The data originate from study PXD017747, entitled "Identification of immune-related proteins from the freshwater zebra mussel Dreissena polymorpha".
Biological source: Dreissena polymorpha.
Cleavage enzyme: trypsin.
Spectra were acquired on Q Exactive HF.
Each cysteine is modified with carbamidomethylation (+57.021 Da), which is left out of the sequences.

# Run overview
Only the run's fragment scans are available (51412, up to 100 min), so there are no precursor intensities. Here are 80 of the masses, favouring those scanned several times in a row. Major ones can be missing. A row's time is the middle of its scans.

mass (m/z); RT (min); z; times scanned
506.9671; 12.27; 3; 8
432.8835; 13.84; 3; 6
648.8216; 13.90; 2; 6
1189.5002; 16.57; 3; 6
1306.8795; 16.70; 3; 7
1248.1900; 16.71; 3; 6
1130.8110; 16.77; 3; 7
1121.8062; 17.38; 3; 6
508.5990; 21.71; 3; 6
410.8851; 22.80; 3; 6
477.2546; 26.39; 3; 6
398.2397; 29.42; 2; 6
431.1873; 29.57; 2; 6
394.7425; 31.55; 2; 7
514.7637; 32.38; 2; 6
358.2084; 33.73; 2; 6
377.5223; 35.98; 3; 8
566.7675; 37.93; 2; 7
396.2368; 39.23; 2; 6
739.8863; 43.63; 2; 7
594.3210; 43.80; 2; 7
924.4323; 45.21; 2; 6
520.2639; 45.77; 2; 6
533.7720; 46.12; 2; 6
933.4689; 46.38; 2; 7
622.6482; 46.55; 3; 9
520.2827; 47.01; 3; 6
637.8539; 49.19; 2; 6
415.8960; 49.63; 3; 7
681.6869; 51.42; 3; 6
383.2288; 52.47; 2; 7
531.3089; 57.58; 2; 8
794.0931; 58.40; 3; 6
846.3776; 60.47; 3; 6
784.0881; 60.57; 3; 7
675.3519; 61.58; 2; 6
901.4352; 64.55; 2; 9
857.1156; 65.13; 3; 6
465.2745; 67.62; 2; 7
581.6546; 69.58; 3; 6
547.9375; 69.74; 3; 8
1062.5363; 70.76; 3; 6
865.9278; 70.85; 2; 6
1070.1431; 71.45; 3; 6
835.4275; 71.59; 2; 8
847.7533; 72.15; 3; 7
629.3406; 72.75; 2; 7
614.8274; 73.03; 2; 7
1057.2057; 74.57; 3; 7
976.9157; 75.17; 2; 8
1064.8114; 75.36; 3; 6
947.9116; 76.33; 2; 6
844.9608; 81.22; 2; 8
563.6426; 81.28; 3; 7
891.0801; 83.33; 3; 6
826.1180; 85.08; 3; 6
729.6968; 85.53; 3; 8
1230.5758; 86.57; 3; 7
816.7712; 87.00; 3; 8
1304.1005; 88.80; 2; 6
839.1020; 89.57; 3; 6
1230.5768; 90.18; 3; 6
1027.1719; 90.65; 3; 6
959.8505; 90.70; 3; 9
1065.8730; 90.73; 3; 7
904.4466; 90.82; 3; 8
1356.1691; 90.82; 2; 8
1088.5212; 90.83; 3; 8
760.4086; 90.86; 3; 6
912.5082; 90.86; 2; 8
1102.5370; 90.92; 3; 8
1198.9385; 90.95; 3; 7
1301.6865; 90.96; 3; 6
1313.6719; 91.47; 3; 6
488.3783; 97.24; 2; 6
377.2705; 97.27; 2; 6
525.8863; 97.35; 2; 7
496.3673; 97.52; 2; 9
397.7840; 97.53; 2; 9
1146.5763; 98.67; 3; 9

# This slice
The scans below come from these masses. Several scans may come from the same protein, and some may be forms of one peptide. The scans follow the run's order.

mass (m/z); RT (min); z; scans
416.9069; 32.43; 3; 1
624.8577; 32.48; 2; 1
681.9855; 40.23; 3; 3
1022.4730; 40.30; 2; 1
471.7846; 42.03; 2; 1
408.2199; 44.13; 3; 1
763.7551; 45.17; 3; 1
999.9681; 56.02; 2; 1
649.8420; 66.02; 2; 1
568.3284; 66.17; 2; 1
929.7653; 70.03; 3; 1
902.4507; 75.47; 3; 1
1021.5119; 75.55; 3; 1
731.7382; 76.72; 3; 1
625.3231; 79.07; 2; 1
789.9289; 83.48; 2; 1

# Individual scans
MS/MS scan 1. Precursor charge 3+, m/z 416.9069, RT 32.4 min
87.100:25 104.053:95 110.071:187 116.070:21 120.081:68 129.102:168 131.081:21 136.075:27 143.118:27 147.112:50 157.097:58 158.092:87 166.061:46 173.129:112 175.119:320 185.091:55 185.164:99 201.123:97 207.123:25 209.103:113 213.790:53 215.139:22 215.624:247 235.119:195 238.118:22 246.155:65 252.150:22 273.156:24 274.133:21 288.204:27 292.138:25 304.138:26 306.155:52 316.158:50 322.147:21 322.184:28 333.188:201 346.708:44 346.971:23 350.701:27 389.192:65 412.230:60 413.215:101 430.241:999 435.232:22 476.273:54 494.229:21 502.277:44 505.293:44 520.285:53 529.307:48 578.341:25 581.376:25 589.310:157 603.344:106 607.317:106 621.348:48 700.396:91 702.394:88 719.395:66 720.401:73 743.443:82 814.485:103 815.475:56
Proposed sequence: ISPHATLVPSAR
Match confidence: firm
Source protein: Dihydropyrimidine dehydrogenase [NADP(+)] (DPMN_064055, A0A9D4CCY5)
Annotated peaks: 110.071: imm(H), 157.097: int(SP-CO), 158.092: y1-NH3, 173.129: a2, 175.119: y1, 185.091: int(SP), 201.123: b2, 207.123: int(PH-CO), 209.103: int(HA), 215.139: int(TL), 215.624: y4(2+), 235.119: int(PH), 246.155: y2, 306.155: int(PHA), 316.158: y3-NH3, 333.188: y3, 412.230: y4-H2O, 413.215: y4-NH3, 430.241: y4, 435.232: b4, 476.273: y9(2+), 502.277: b10(2+), 520.285: int(PHATL), 529.307: y5, 589.310: b6-H2O, 607.317: b6, 702.394: b7-H2O, 720.401: b7, 743.443: y7, 814.485: y8

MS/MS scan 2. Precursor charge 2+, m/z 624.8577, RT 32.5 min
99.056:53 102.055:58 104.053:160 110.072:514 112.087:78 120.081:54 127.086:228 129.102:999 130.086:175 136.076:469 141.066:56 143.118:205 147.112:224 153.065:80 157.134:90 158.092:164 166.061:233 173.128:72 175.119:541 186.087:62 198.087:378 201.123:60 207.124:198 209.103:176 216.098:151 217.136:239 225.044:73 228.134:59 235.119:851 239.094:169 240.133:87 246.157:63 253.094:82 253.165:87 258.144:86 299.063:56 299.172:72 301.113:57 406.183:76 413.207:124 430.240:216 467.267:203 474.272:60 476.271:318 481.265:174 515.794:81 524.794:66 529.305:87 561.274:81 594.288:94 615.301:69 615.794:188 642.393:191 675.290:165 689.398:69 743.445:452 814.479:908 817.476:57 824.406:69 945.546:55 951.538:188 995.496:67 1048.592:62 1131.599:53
Same neutral mass as scan 1, at another charge and at about the same time. Recurring here: scan 1's b2, y1, y2, y4, y5, y7, y8 and y9(2+).
Proposed sequence: ISPHATLVPSAR
Match confidence: firm
Source protein: Dihydropyrimidine dehydrogenase [NADP(+)] (DPMN_064055, A0A9D4CCY5)
Annotated peaks: 110.072: imm(H), 112.087: imm(R-NH3), 158.092: y1-NH3, 173.128: a2, 175.119: y1, 201.123: b2, 246.157: y2, 430.240: y4, 467.267: y9-H2O(2+), 476.271: y9(2+), 515.794: y10-H2O(2+), 524.794: y10(2+), 529.305: y5, 642.393: y6, 743.445: y7, 814.479: y8, 951.538: y9, 1048.592: y10

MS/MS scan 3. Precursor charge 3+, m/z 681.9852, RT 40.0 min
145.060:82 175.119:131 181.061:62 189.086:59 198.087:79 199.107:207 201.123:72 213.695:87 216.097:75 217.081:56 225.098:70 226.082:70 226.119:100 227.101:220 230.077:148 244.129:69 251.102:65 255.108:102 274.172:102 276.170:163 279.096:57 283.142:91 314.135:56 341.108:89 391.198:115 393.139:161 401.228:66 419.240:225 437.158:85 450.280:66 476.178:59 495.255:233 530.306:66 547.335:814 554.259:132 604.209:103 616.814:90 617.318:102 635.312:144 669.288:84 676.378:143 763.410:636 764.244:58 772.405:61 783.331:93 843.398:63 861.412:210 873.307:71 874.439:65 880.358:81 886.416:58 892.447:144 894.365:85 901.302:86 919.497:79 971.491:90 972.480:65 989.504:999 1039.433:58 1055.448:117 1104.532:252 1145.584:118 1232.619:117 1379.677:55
Proposed sequence: GSQNDYFKDPESEPFRK
Match confidence: firm
Source protein: RRM domain-containing protein (DPMN_075647, A0A9D3YKS8)
Annotated peaks: 145.060: b2, 189.086: int(ES-CO), 198.087: int(SQ-H2O), 199.107: int(PE-CO), 216.097: int(SQ), 217.081: int(ES), 227.101: int(PE), 230.077: int(ND), 244.129: int(KD), 251.102: int(DY-CO), 255.108: b3-H2O, 274.172: y4(2+), 276.170: int(FK), 279.096: int(DY), 314.135: int(PES), 391.198: int(FKD), 393.139: int(NDY), 401.228: int(PFR), 450.280: y3, 495.255: y8(2+), 530.306: y4-NH3, 547.335: y4, 554.259: int(DYFK), 616.814: y10(2+), 617.318: y10(2+) iso1, 676.378: y5, 763.410: y6, 874.439: y7-H2O, 886.416: y14(2+), 892.447: y7, 971.491: y8-H2O, 972.480: y8-NH3, 989.504: y8, 1055.448: b9, 1104.532: y9, 1232.619: y10, 1379.677: y11

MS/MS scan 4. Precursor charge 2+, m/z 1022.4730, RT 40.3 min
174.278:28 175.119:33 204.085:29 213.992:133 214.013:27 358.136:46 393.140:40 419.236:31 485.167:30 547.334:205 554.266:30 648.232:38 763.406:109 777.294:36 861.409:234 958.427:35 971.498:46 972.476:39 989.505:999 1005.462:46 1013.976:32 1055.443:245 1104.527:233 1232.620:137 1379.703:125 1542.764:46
The same neutral mass as scan 3, in a different charge state and at about the same time. The peaks in common include that scan's b9, y4, y6, y8, y9, y10 and y11.
Proposed sequence: GSQNDYFKDPESEPFRK
Match confidence: good
Source protein: RRM domain-containing protein (DPMN_075647, A0A9D3YKS8)
Annotated peaks: 358.136: int(QND), 393.140: int(NDY), 485.167: b5-NH3, 547.334: y4, 648.232: b6-NH3, 763.406: y6, 971.498: y8-H2O, 972.476: y8-NH3, 989.505: y8, 1013.976: prec-NH3(2+), 1055.443: b9, 1104.527: y9, 1232.620: y10, 1379.703: y11, 1542.764: y12

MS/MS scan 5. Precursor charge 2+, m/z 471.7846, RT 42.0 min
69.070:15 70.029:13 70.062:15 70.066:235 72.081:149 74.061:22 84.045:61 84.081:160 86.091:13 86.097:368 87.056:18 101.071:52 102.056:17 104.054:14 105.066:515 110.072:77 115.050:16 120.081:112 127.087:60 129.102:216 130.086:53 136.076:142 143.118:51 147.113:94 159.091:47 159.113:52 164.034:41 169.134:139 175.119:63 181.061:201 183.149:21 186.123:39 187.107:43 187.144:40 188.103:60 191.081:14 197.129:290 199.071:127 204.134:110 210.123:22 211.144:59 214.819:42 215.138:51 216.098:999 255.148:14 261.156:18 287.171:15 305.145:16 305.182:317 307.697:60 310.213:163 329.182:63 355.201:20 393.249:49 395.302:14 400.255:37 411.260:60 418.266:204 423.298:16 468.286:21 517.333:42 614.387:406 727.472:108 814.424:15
Proposed sequence: SQLPVITGK
Match confidence: firm
Source protein: Dihydropyrimidine dehydrogenase [NADP(+)] (DPMN_064055, A0A9D4CCY5)
Annotated peaks: 70.066: imm(P), 72.081: imm(V), 74.061: imm(T), 84.045: imm(Q-NH3), 84.081: imm(K-NH3), 86.097: imm(L/I), 101.071: imm(Q), 129.102: y1-H2O, 130.086: y1-NH3, 147.113: y1, 169.134: int(PV-CO), 183.149: int(LP-CO), 186.123: y2-H2O, 187.107: y2-NH3, 187.144: int(IT-CO), 188.103: a2, 197.129: int(PV), 199.071: b2-NH3, 204.134: y2, 211.144: int(LP), 215.138: int(IT), 216.098: b2, 287.171: y3-H2O, 305.182: y3, 307.697: y6(2+), 310.213: int(LPV), 329.182: b3, 400.255: y4-H2O, 411.260: int(PVIT), 418.266: y4, 423.298: int(LPVI), 517.333: y5, 614.387: y6, 727.472: y7

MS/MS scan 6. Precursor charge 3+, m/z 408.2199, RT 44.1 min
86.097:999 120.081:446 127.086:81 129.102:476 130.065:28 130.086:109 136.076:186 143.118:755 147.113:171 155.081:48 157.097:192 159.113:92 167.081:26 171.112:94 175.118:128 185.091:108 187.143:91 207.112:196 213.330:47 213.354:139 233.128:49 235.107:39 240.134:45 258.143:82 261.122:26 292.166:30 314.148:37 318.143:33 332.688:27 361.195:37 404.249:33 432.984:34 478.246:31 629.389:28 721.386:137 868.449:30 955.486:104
Proposed sequence: GLPSFGPYKEK
Match confidence: firm
Source protein: Dihydropyrimidine dehydrogenase [NADP(+)] (DPMN_064055, A0A9D4CCY5)
Annotated peaks: 86.097: imm(L/I), 120.081: imm(F), 127.086: int(GP-CO), 129.102: y1-H2O, 130.086: y1-NH3, 136.076: imm(Y), 143.118: a2, 147.113: y1, 155.081: int(GP), 157.097: int(PS-CO), 167.081: int(PS-H2O), 171.112: b2, 185.091: int(PS), 207.112: int(SF-CO), 233.128: int(PY-CO), 235.107: int(SF), 258.143: y2-H2O, 261.122: int(PY), 292.166: int(YK), 318.143: int(GPY), 332.688: y5(2+), 361.195: y6(2+), 404.249: y3, 478.246: y8(2+), 721.386: y6, 868.449: y7, 955.486: y8

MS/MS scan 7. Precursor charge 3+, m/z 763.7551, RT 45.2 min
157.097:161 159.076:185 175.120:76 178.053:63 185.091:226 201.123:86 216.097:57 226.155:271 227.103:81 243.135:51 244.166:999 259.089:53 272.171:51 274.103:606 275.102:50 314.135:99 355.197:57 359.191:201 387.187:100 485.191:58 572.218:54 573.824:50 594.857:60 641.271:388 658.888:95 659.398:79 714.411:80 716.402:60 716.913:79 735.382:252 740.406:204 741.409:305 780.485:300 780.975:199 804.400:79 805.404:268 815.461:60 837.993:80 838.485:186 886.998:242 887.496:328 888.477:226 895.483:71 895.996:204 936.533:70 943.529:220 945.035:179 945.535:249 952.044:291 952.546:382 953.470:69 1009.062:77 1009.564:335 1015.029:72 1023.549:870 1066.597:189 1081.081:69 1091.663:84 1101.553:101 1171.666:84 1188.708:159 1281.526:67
Proposed sequence: SADILDDSRKPPAIRPALEPK
Match confidence: firm
Source protein: Dihydropyrimidine dehydrogenase [NADP(+)] (DPMN_064055, A0A9D4CCY5)
Annotated peaks: 159.076: b2, 226.155: y2-H2O, 227.103: int(EP), 243.135: int(LE), 244.166: y2, 274.103: b3, 355.197: y3-H2O, 359.191: a4, 387.187: b4, 594.857: y11(2+), 780.485: y14(2+), 837.993: y15(2+), 886.998: y16-NH3(2+), 887.496: y16-NH3(2+) iso1, 943.529: y17-NH3(2+), 952.044: y17(2+), 952.546: y17(2+) iso1, 1015.029: b19-NH3(2+), 1023.549: b19(2+), 1091.663: y10, 1101.553: b10, 1171.666: y11-NH3, 1188.708: y11

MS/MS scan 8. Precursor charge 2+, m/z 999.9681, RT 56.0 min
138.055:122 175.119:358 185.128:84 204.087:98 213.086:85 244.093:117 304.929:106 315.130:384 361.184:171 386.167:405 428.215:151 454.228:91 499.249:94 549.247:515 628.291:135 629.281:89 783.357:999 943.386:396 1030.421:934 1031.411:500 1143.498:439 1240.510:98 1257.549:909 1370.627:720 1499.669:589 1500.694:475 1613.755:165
Proposed sequence: AGADALELNLSCPHGMGER selected as M+1
Match confidence: firm
Source protein: Dihydropyrimidine dehydrogenase [NADP(+)] (DPMN_064055, A0A9D4CCY5)
Annotated peaks: 175.119: y1, 185.128: int(AL), 244.093: int(GAD), 315.130: b4, 361.184: y3, 386.167: b5, 499.249: b6, 549.247: y5, 628.291: b7, 629.281: y11(2+), 783.357: y7, 943.386: y8, 1030.421: y9, 1143.498: y10, 1240.510: y11-NH3, 1257.549: y11, 1370.627: y12, 1499.669: y13

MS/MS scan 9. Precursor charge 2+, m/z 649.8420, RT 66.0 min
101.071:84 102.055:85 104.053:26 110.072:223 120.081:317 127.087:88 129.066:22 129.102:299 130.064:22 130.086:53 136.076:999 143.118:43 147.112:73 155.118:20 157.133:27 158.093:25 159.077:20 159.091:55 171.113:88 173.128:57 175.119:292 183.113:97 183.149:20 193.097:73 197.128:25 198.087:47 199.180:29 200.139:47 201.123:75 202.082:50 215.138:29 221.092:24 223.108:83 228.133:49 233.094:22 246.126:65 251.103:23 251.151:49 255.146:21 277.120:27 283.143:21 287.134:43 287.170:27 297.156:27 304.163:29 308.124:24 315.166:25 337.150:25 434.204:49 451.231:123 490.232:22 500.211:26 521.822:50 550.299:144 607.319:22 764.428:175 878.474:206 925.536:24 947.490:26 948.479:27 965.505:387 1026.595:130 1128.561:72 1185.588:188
Proposed sequence: LGYSNLTVFER
Match confidence: firm
Source protein: Dihydropyrimidine dehydrogenase [NADP(+)] (DPMN_064055, A0A9D4CCY5)
Annotated peaks: 102.055: imm(E), 120.081: imm(F), 136.076: imm(Y), 143.118: a2, 158.093: y1-NH3, 171.113: b2, 173.128: int(TV-CO), 175.119: y1, 183.113: int(TV-H2O), 193.097: int(GY-CO), 197.128: int(LT-H2O), 200.139: int(NL-CO), 201.123: int(TV), 202.082: int(SN), 215.138: int(LT), 221.092: int(GY), 223.108: int(YS-CO), 228.133: int(NL), 233.094: int(YS-H2O), 251.103: int(YS), 277.120: int(FE), 287.134: y2-NH3, 297.156: int(SNL-H2O), 304.163: y2, 308.124: int(GYS), 315.166: int(SNL), 434.204: y3-NH3, 451.231: y3, 550.299: y4, 764.428: y6, 878.474: y7, 947.490: y8-H2O, 948.479: y8-NH3, 965.505: y8, 1128.561: y9, 1185.588: y10

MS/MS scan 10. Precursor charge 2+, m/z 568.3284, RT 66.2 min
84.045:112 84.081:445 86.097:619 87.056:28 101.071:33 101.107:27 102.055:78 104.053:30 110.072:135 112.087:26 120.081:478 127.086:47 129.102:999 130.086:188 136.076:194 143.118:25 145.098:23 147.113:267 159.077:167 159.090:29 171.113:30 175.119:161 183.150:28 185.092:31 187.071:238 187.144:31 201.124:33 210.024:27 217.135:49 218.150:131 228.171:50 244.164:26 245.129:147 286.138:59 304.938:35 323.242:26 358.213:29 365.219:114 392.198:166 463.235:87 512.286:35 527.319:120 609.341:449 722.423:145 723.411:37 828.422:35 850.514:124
Proposed sequence: DAVKIPFFAK
Match confidence: firm
Source protein: Dihydropyrimidine dehydrogenase [NADP(+)] (DPMN_064055, A0A9D4CCY5)
Annotated peaks: 84.081: imm(K-NH3), 86.097: imm(L/I), 101.107: imm(K), 120.081: imm(F), 129.102: y1-H2O, 130.086: y1-NH3, 143.118: int(AV-CO), 147.113: y1, 159.077: a2, 171.113: int(AV), 187.071: b2, 201.124: y2-NH3, 217.135: int(PF-CO), 218.150: y2, 228.171: int(VK), 245.129: int(PF), 286.138: b3, 358.213: int(IPF), 365.219: y3, 392.198: int(PFF), 463.235: int(PFFA), 512.286: y4, 527.319: b5, 609.341: y5, 722.423: y6, 850.514: y7

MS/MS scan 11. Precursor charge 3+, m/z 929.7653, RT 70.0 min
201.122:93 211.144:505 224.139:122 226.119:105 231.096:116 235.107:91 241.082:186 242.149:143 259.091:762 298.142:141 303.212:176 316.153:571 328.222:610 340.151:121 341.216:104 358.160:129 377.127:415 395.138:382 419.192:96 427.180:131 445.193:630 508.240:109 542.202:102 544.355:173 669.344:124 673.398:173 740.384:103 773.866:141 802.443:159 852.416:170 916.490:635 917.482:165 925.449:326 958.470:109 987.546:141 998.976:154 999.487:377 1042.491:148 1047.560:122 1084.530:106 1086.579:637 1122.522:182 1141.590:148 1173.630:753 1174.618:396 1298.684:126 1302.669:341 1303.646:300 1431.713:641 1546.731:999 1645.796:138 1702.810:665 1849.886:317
Proposed sequence: SVEEVCSFFGVDEESGLNEEQIRK
Match confidence: firm
Source protein: Cation-transporting P-type ATPase N-terminal domain-containing protein (DPMN_011763, A0A9D4S0C4)
Annotated peaks: 231.096: int(EE-CO), 235.107: int(SF), 241.082: int(EE-H2O), 242.149: int(QI), 259.091: int(EE), 298.142: b3-H2O, 303.212: y2, 316.153: b3, 340.151: int(VEE-H2O), 358.160: int(VEE), 377.127: int(CSF-H2O), 395.138: int(CSF), 419.192: int(FGVD), 427.180: b4-H2O, 445.193: b4, 542.202: int(CSFF), 544.355: y4, 673.398: y5, 773.866: y13(2+), 802.443: y6, 916.490: y7, 925.449: y16(2+), 998.976: y17(2+), 1042.491: y18(2+), 1086.579: y9, 1122.522: y19(2+), 1173.630: y10, 1302.669: y11, 1431.713: y12, 1546.731: y13, 1645.796: y14, 1702.810: y15, 1849.886: y16

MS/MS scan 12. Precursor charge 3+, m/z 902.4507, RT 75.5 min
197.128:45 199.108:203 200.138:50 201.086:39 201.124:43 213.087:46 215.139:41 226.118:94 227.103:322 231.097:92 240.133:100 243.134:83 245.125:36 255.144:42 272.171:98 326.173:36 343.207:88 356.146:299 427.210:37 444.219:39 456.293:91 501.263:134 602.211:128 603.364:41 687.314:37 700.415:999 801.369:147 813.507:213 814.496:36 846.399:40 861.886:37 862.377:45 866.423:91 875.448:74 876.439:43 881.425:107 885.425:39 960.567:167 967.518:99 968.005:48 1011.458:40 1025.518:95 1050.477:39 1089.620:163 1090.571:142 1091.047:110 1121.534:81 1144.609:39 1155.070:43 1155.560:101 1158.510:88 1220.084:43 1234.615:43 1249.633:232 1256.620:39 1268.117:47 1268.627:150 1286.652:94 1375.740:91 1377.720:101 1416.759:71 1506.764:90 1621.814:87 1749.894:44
Proposed sequence: AVPEEMDLAKDEKCEFLPFLAPR
Match confidence: firm
Source protein: Dihydropyrimidine dehydrogenase [NADP(+)] (DPMN_064055, A0A9D4CCY5)
Annotated peaks: 197.128: int(VP), 199.108: int(PE-CO), 200.138: int(AK), 227.103: int(PE), 255.144: y2-NH3, 272.171: y2, 326.173: int(VPE), 343.207: y3, 356.146: int(PEE), 456.293: y4, 501.263: int(KDEK), 602.211: int(PEEMD), 603.364: y5, 700.415: y6, 813.507: y7, 875.448: y14(2+), 960.567: y8, 967.518: y16(2+), 1089.620: y9, 1155.070: y19(2+), 1249.633: y10, 1268.117: y21(2+), 1377.720: y11, 1506.764: y12, 1621.814: y13, 1749.894: y14

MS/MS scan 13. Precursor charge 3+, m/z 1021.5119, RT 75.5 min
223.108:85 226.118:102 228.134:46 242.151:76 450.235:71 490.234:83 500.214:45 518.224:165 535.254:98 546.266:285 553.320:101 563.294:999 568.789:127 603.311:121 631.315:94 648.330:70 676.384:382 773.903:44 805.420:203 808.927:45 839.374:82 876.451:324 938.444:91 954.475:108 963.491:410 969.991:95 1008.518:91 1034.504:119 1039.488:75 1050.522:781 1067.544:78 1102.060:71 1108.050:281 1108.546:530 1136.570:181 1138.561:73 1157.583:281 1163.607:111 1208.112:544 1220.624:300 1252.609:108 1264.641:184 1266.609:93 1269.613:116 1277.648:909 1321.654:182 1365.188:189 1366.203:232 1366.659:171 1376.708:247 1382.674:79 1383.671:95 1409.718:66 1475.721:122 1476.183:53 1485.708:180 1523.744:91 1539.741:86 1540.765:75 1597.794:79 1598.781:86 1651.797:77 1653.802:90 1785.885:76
Proposed sequence: LGYSNLTVFERENYVGGLSSAEIPQYR
Match confidence: firm
Source protein: Dihydropyrimidine dehydrogenase [NADP(+)] (DPMN_064055, A0A9D4CCY5)
Annotated peaks: 226.118: int(PQ), 228.134: int(NL), 518.224: b5-NH3, 535.254: b5, 546.266: y4-NH3, 563.294: y4, 631.315: b6-NH3, 648.330: b6, 676.384: y5, 805.420: y6, 876.451: y7, 963.491: y8, 969.991: y17(2+), 1034.504: y18(2+), 1050.522: y9, 1108.050: y19(2+), 1108.546: y19(2+) iso1, 1157.583: y20(2+), 1163.607: y10, 1208.112: y21(2+), 1220.624: y11, 1264.641: y22(2+), 1277.648: y12, 1321.654: y23(2+), 1365.188: y24(2+), 1376.708: y13, 1409.718: b12, 1523.744: b13, 1653.802: y15, 1785.885: b15

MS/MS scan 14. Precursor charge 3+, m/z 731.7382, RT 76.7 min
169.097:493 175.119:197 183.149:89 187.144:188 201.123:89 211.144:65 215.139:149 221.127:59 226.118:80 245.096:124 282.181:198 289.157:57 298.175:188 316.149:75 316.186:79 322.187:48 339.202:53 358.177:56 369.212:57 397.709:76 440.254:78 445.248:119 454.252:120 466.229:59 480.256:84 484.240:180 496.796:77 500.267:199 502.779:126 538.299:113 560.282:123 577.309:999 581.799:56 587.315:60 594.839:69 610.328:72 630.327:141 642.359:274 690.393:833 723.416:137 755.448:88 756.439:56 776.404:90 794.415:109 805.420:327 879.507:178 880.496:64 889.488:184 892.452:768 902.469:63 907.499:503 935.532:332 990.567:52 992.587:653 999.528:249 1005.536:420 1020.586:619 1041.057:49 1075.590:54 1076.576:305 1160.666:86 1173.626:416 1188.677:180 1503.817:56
Proposed sequence: IPQIRDPSLPALSDLPASFR
Match confidence: firm
Source protein: Dihydropyrimidine dehydrogenase [NADP(+)] (DPMN_064055, A0A9D4CCY5)
Annotated peaks: 169.097: int(PA), 175.119: y1, 183.149: a2, 201.123: int(SL), 211.144: b2, 226.118: int(PQ), 282.181: int(LPA), 289.157: y5(2+), 298.175: int(PSL), 316.149: int(LSD), 322.187: y2, 339.202: b3, 369.212: int(SLPA), 445.248: b8-H2O(2+), 454.252: b8(2+), 480.256: y4, 484.240: int(PALSD), 560.282: y5-NH3, 577.309: y5, 587.315: y11(2+), 594.839: b11(2+), 610.328: int(PQIRD), 690.393: y6, 723.416: b6, 805.420: y7, 879.507: a8, 889.488: b8-H2O, 892.452: y8, 907.499: b8, 992.587: a9, 1005.536: y9, 1020.586: b9, 1076.576: y10, 1173.626: y11, 1188.677: b11, 1503.817: b14

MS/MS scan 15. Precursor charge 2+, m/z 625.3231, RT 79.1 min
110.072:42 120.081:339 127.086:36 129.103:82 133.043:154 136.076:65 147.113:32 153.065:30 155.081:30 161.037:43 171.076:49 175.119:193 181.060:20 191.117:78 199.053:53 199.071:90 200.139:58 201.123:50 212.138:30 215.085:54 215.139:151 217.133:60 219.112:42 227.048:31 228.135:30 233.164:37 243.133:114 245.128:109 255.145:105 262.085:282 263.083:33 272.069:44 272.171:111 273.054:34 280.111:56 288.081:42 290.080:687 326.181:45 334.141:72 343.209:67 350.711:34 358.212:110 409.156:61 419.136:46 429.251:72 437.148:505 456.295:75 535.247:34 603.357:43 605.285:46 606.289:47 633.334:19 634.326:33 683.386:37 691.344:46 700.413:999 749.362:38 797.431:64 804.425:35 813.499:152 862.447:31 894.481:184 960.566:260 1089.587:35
Compared with scan 12, the neutral mass is about 1455.70 Da lighter. Shared peaks include that scan's y2, y3, y4, y5, y6, y7 and y8.
Proposed sequence: CEFLPFLAPR
Match confidence: firm
Source protein: Dihydropyrimidine dehydrogenase [NADP(+)] (DPMN_064055, A0A9D4CCY5)
Annotated peaks: 120.081: imm(F), 133.043: a1, 175.119: y1, 217.133: int(PF-CO), 245.128: int(PF), 255.145: y2-NH3, 262.085: a2, 272.069: b2-H2O, 272.171: y2, 290.080: b2, 326.181: y3-NH3, 343.209: y3, 350.711: y6(2+), 358.212: int(FLP), 409.156: a3, 419.136: b3-H2O, 429.251: int(PFLA), 437.148: b3, 456.295: y4, 603.357: y5, 683.386: y6-NH3, 700.413: y6, 813.499: y7, 960.566: y8

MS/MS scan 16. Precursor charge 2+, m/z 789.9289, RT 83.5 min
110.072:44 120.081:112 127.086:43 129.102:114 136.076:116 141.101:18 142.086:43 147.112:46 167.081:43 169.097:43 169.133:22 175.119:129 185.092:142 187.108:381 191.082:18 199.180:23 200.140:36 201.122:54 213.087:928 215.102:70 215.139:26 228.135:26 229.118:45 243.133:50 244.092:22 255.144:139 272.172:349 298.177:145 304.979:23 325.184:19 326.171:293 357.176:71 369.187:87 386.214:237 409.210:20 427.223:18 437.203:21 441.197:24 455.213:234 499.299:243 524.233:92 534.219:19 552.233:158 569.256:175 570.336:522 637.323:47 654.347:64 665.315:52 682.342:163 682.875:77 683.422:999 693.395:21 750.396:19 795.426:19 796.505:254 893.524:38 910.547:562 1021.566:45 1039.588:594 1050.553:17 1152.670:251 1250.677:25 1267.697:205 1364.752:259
Proposed sequence: DVPDIENILALNPR
Match confidence: firm
Source protein: Dihydropyrimidine dehydrogenase [NADP(+)] (DPMN_064055, A0A9D4CCY5)
Annotated peaks: 175.119: y1, 185.092: int(PD-CO), 187.108: a2, 200.140: int(NI-CO), 201.122: int(DI-CO), 213.087: int(PD), 215.102: b2, 215.139: int(IE-CO), 228.135: int(NI), 229.118: int(DI), 243.133: int(IE), 244.092: int(EN), 255.144: y2-NH3, 272.172: y2, 326.171: int(PDI), 357.176: int(IEN), 369.187: y3-NH3, 386.214: y3, 455.213: int(PDIE), 499.299: y4, 569.256: int(PDIEN), 570.336: y5, 682.342: int(PDIENI), 682.875: y12(2+), 683.422: y6, 796.505: y7, 893.524: y8-NH3, 910.547: y8, 1021.566: y9-H2O, 1039.588: y9, 1152.670: y10, 1250.677: y11-NH3, 1267.697: y11, 1364.752: y12

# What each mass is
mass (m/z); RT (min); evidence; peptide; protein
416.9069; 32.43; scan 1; ISPHATLVPSAR; Dihydropyrimidine dehydrogenase [NADP(+)] (A0A9D4CCY5)
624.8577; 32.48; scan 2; ISPHATLVPSAR; Dihydropyrimidine dehydrogenase [NADP(+)] (A0A9D4CCY5)
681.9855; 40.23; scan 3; GSQNDYFKDPESEPFRK; RRM domain-containing protein (A0A9D3YKS8)
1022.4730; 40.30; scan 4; GSQNDYFKDPESEPFRK; RRM domain-containing protein (A0A9D3YKS8)
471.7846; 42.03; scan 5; SQLPVITGK; Dihydropyrimidine dehydrogenase [NADP(+)] (A0A9D4CCY5)
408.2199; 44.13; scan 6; GLPSFGPYKEK; Dihydropyrimidine dehydrogenase [NADP(+)] (A0A9D4CCY5)
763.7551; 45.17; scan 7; SADILDDSRKPPAIRPALEPK; Dihydropyrimidine dehydrogenase [NADP(+)] (A0A9D4CCY5)
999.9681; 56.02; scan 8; AGADALELNLSCPHGMGER selected as M+1; Dihydropyrimidine dehydrogenase [NADP(+)] (A0A9D4CCY5)
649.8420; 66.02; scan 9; LGYSNLTVFER; Dihydropyrimidine dehydrogenase [NADP(+)] (A0A9D4CCY5)
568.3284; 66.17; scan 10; DAVKIPFFAK; Dihydropyrimidine dehydrogenase [NADP(+)] (A0A9D4CCY5)
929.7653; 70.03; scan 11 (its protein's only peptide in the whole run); SVEEVCSFFGVDEESGLNEEQIRK; Cation-transporting P-type ATPase N-terminal domain-containing protein (A0A9D4S0C4) (rests on one peptide)
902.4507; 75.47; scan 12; AVPEEMDLAKDEKCEFLPFLAPR; Dihydropyrimidine dehydrogenase [NADP(+)] (A0A9D4CCY5)
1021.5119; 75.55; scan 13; LGYSNLTVFERENYVGGLSSAEIPQYR; Dihydropyrimidine dehydrogenase [NADP(+)] (A0A9D4CCY5)
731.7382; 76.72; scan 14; IPQIRDPSLPALSDLPASFR; Dihydropyrimidine dehydrogenase [NADP(+)] (A0A9D4CCY5)
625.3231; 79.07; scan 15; CEFLPFLAPR; Dihydropyrimidine dehydrogenase [NADP(+)] (A0A9D4CCY5)
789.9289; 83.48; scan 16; DVPDIENILALNPR; Dihydropyrimidine dehydrogenase [NADP(+)] (A0A9D4CCY5)

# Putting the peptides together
- Scans 1, 2, 5, 6, 7, 8, 9, 10, 12, 13, 14, 15 and 16: 12 peptides of Dihydropyrimidine dehydrogenase [NADP(+)] (DPMN_064055, A0A9D4CCY5). These scans cover residues 8-33, 168-187, 209-235, 326-334, 372-394, 660-678, 700-709, 875-885 and 896-916 of its 1033 residues.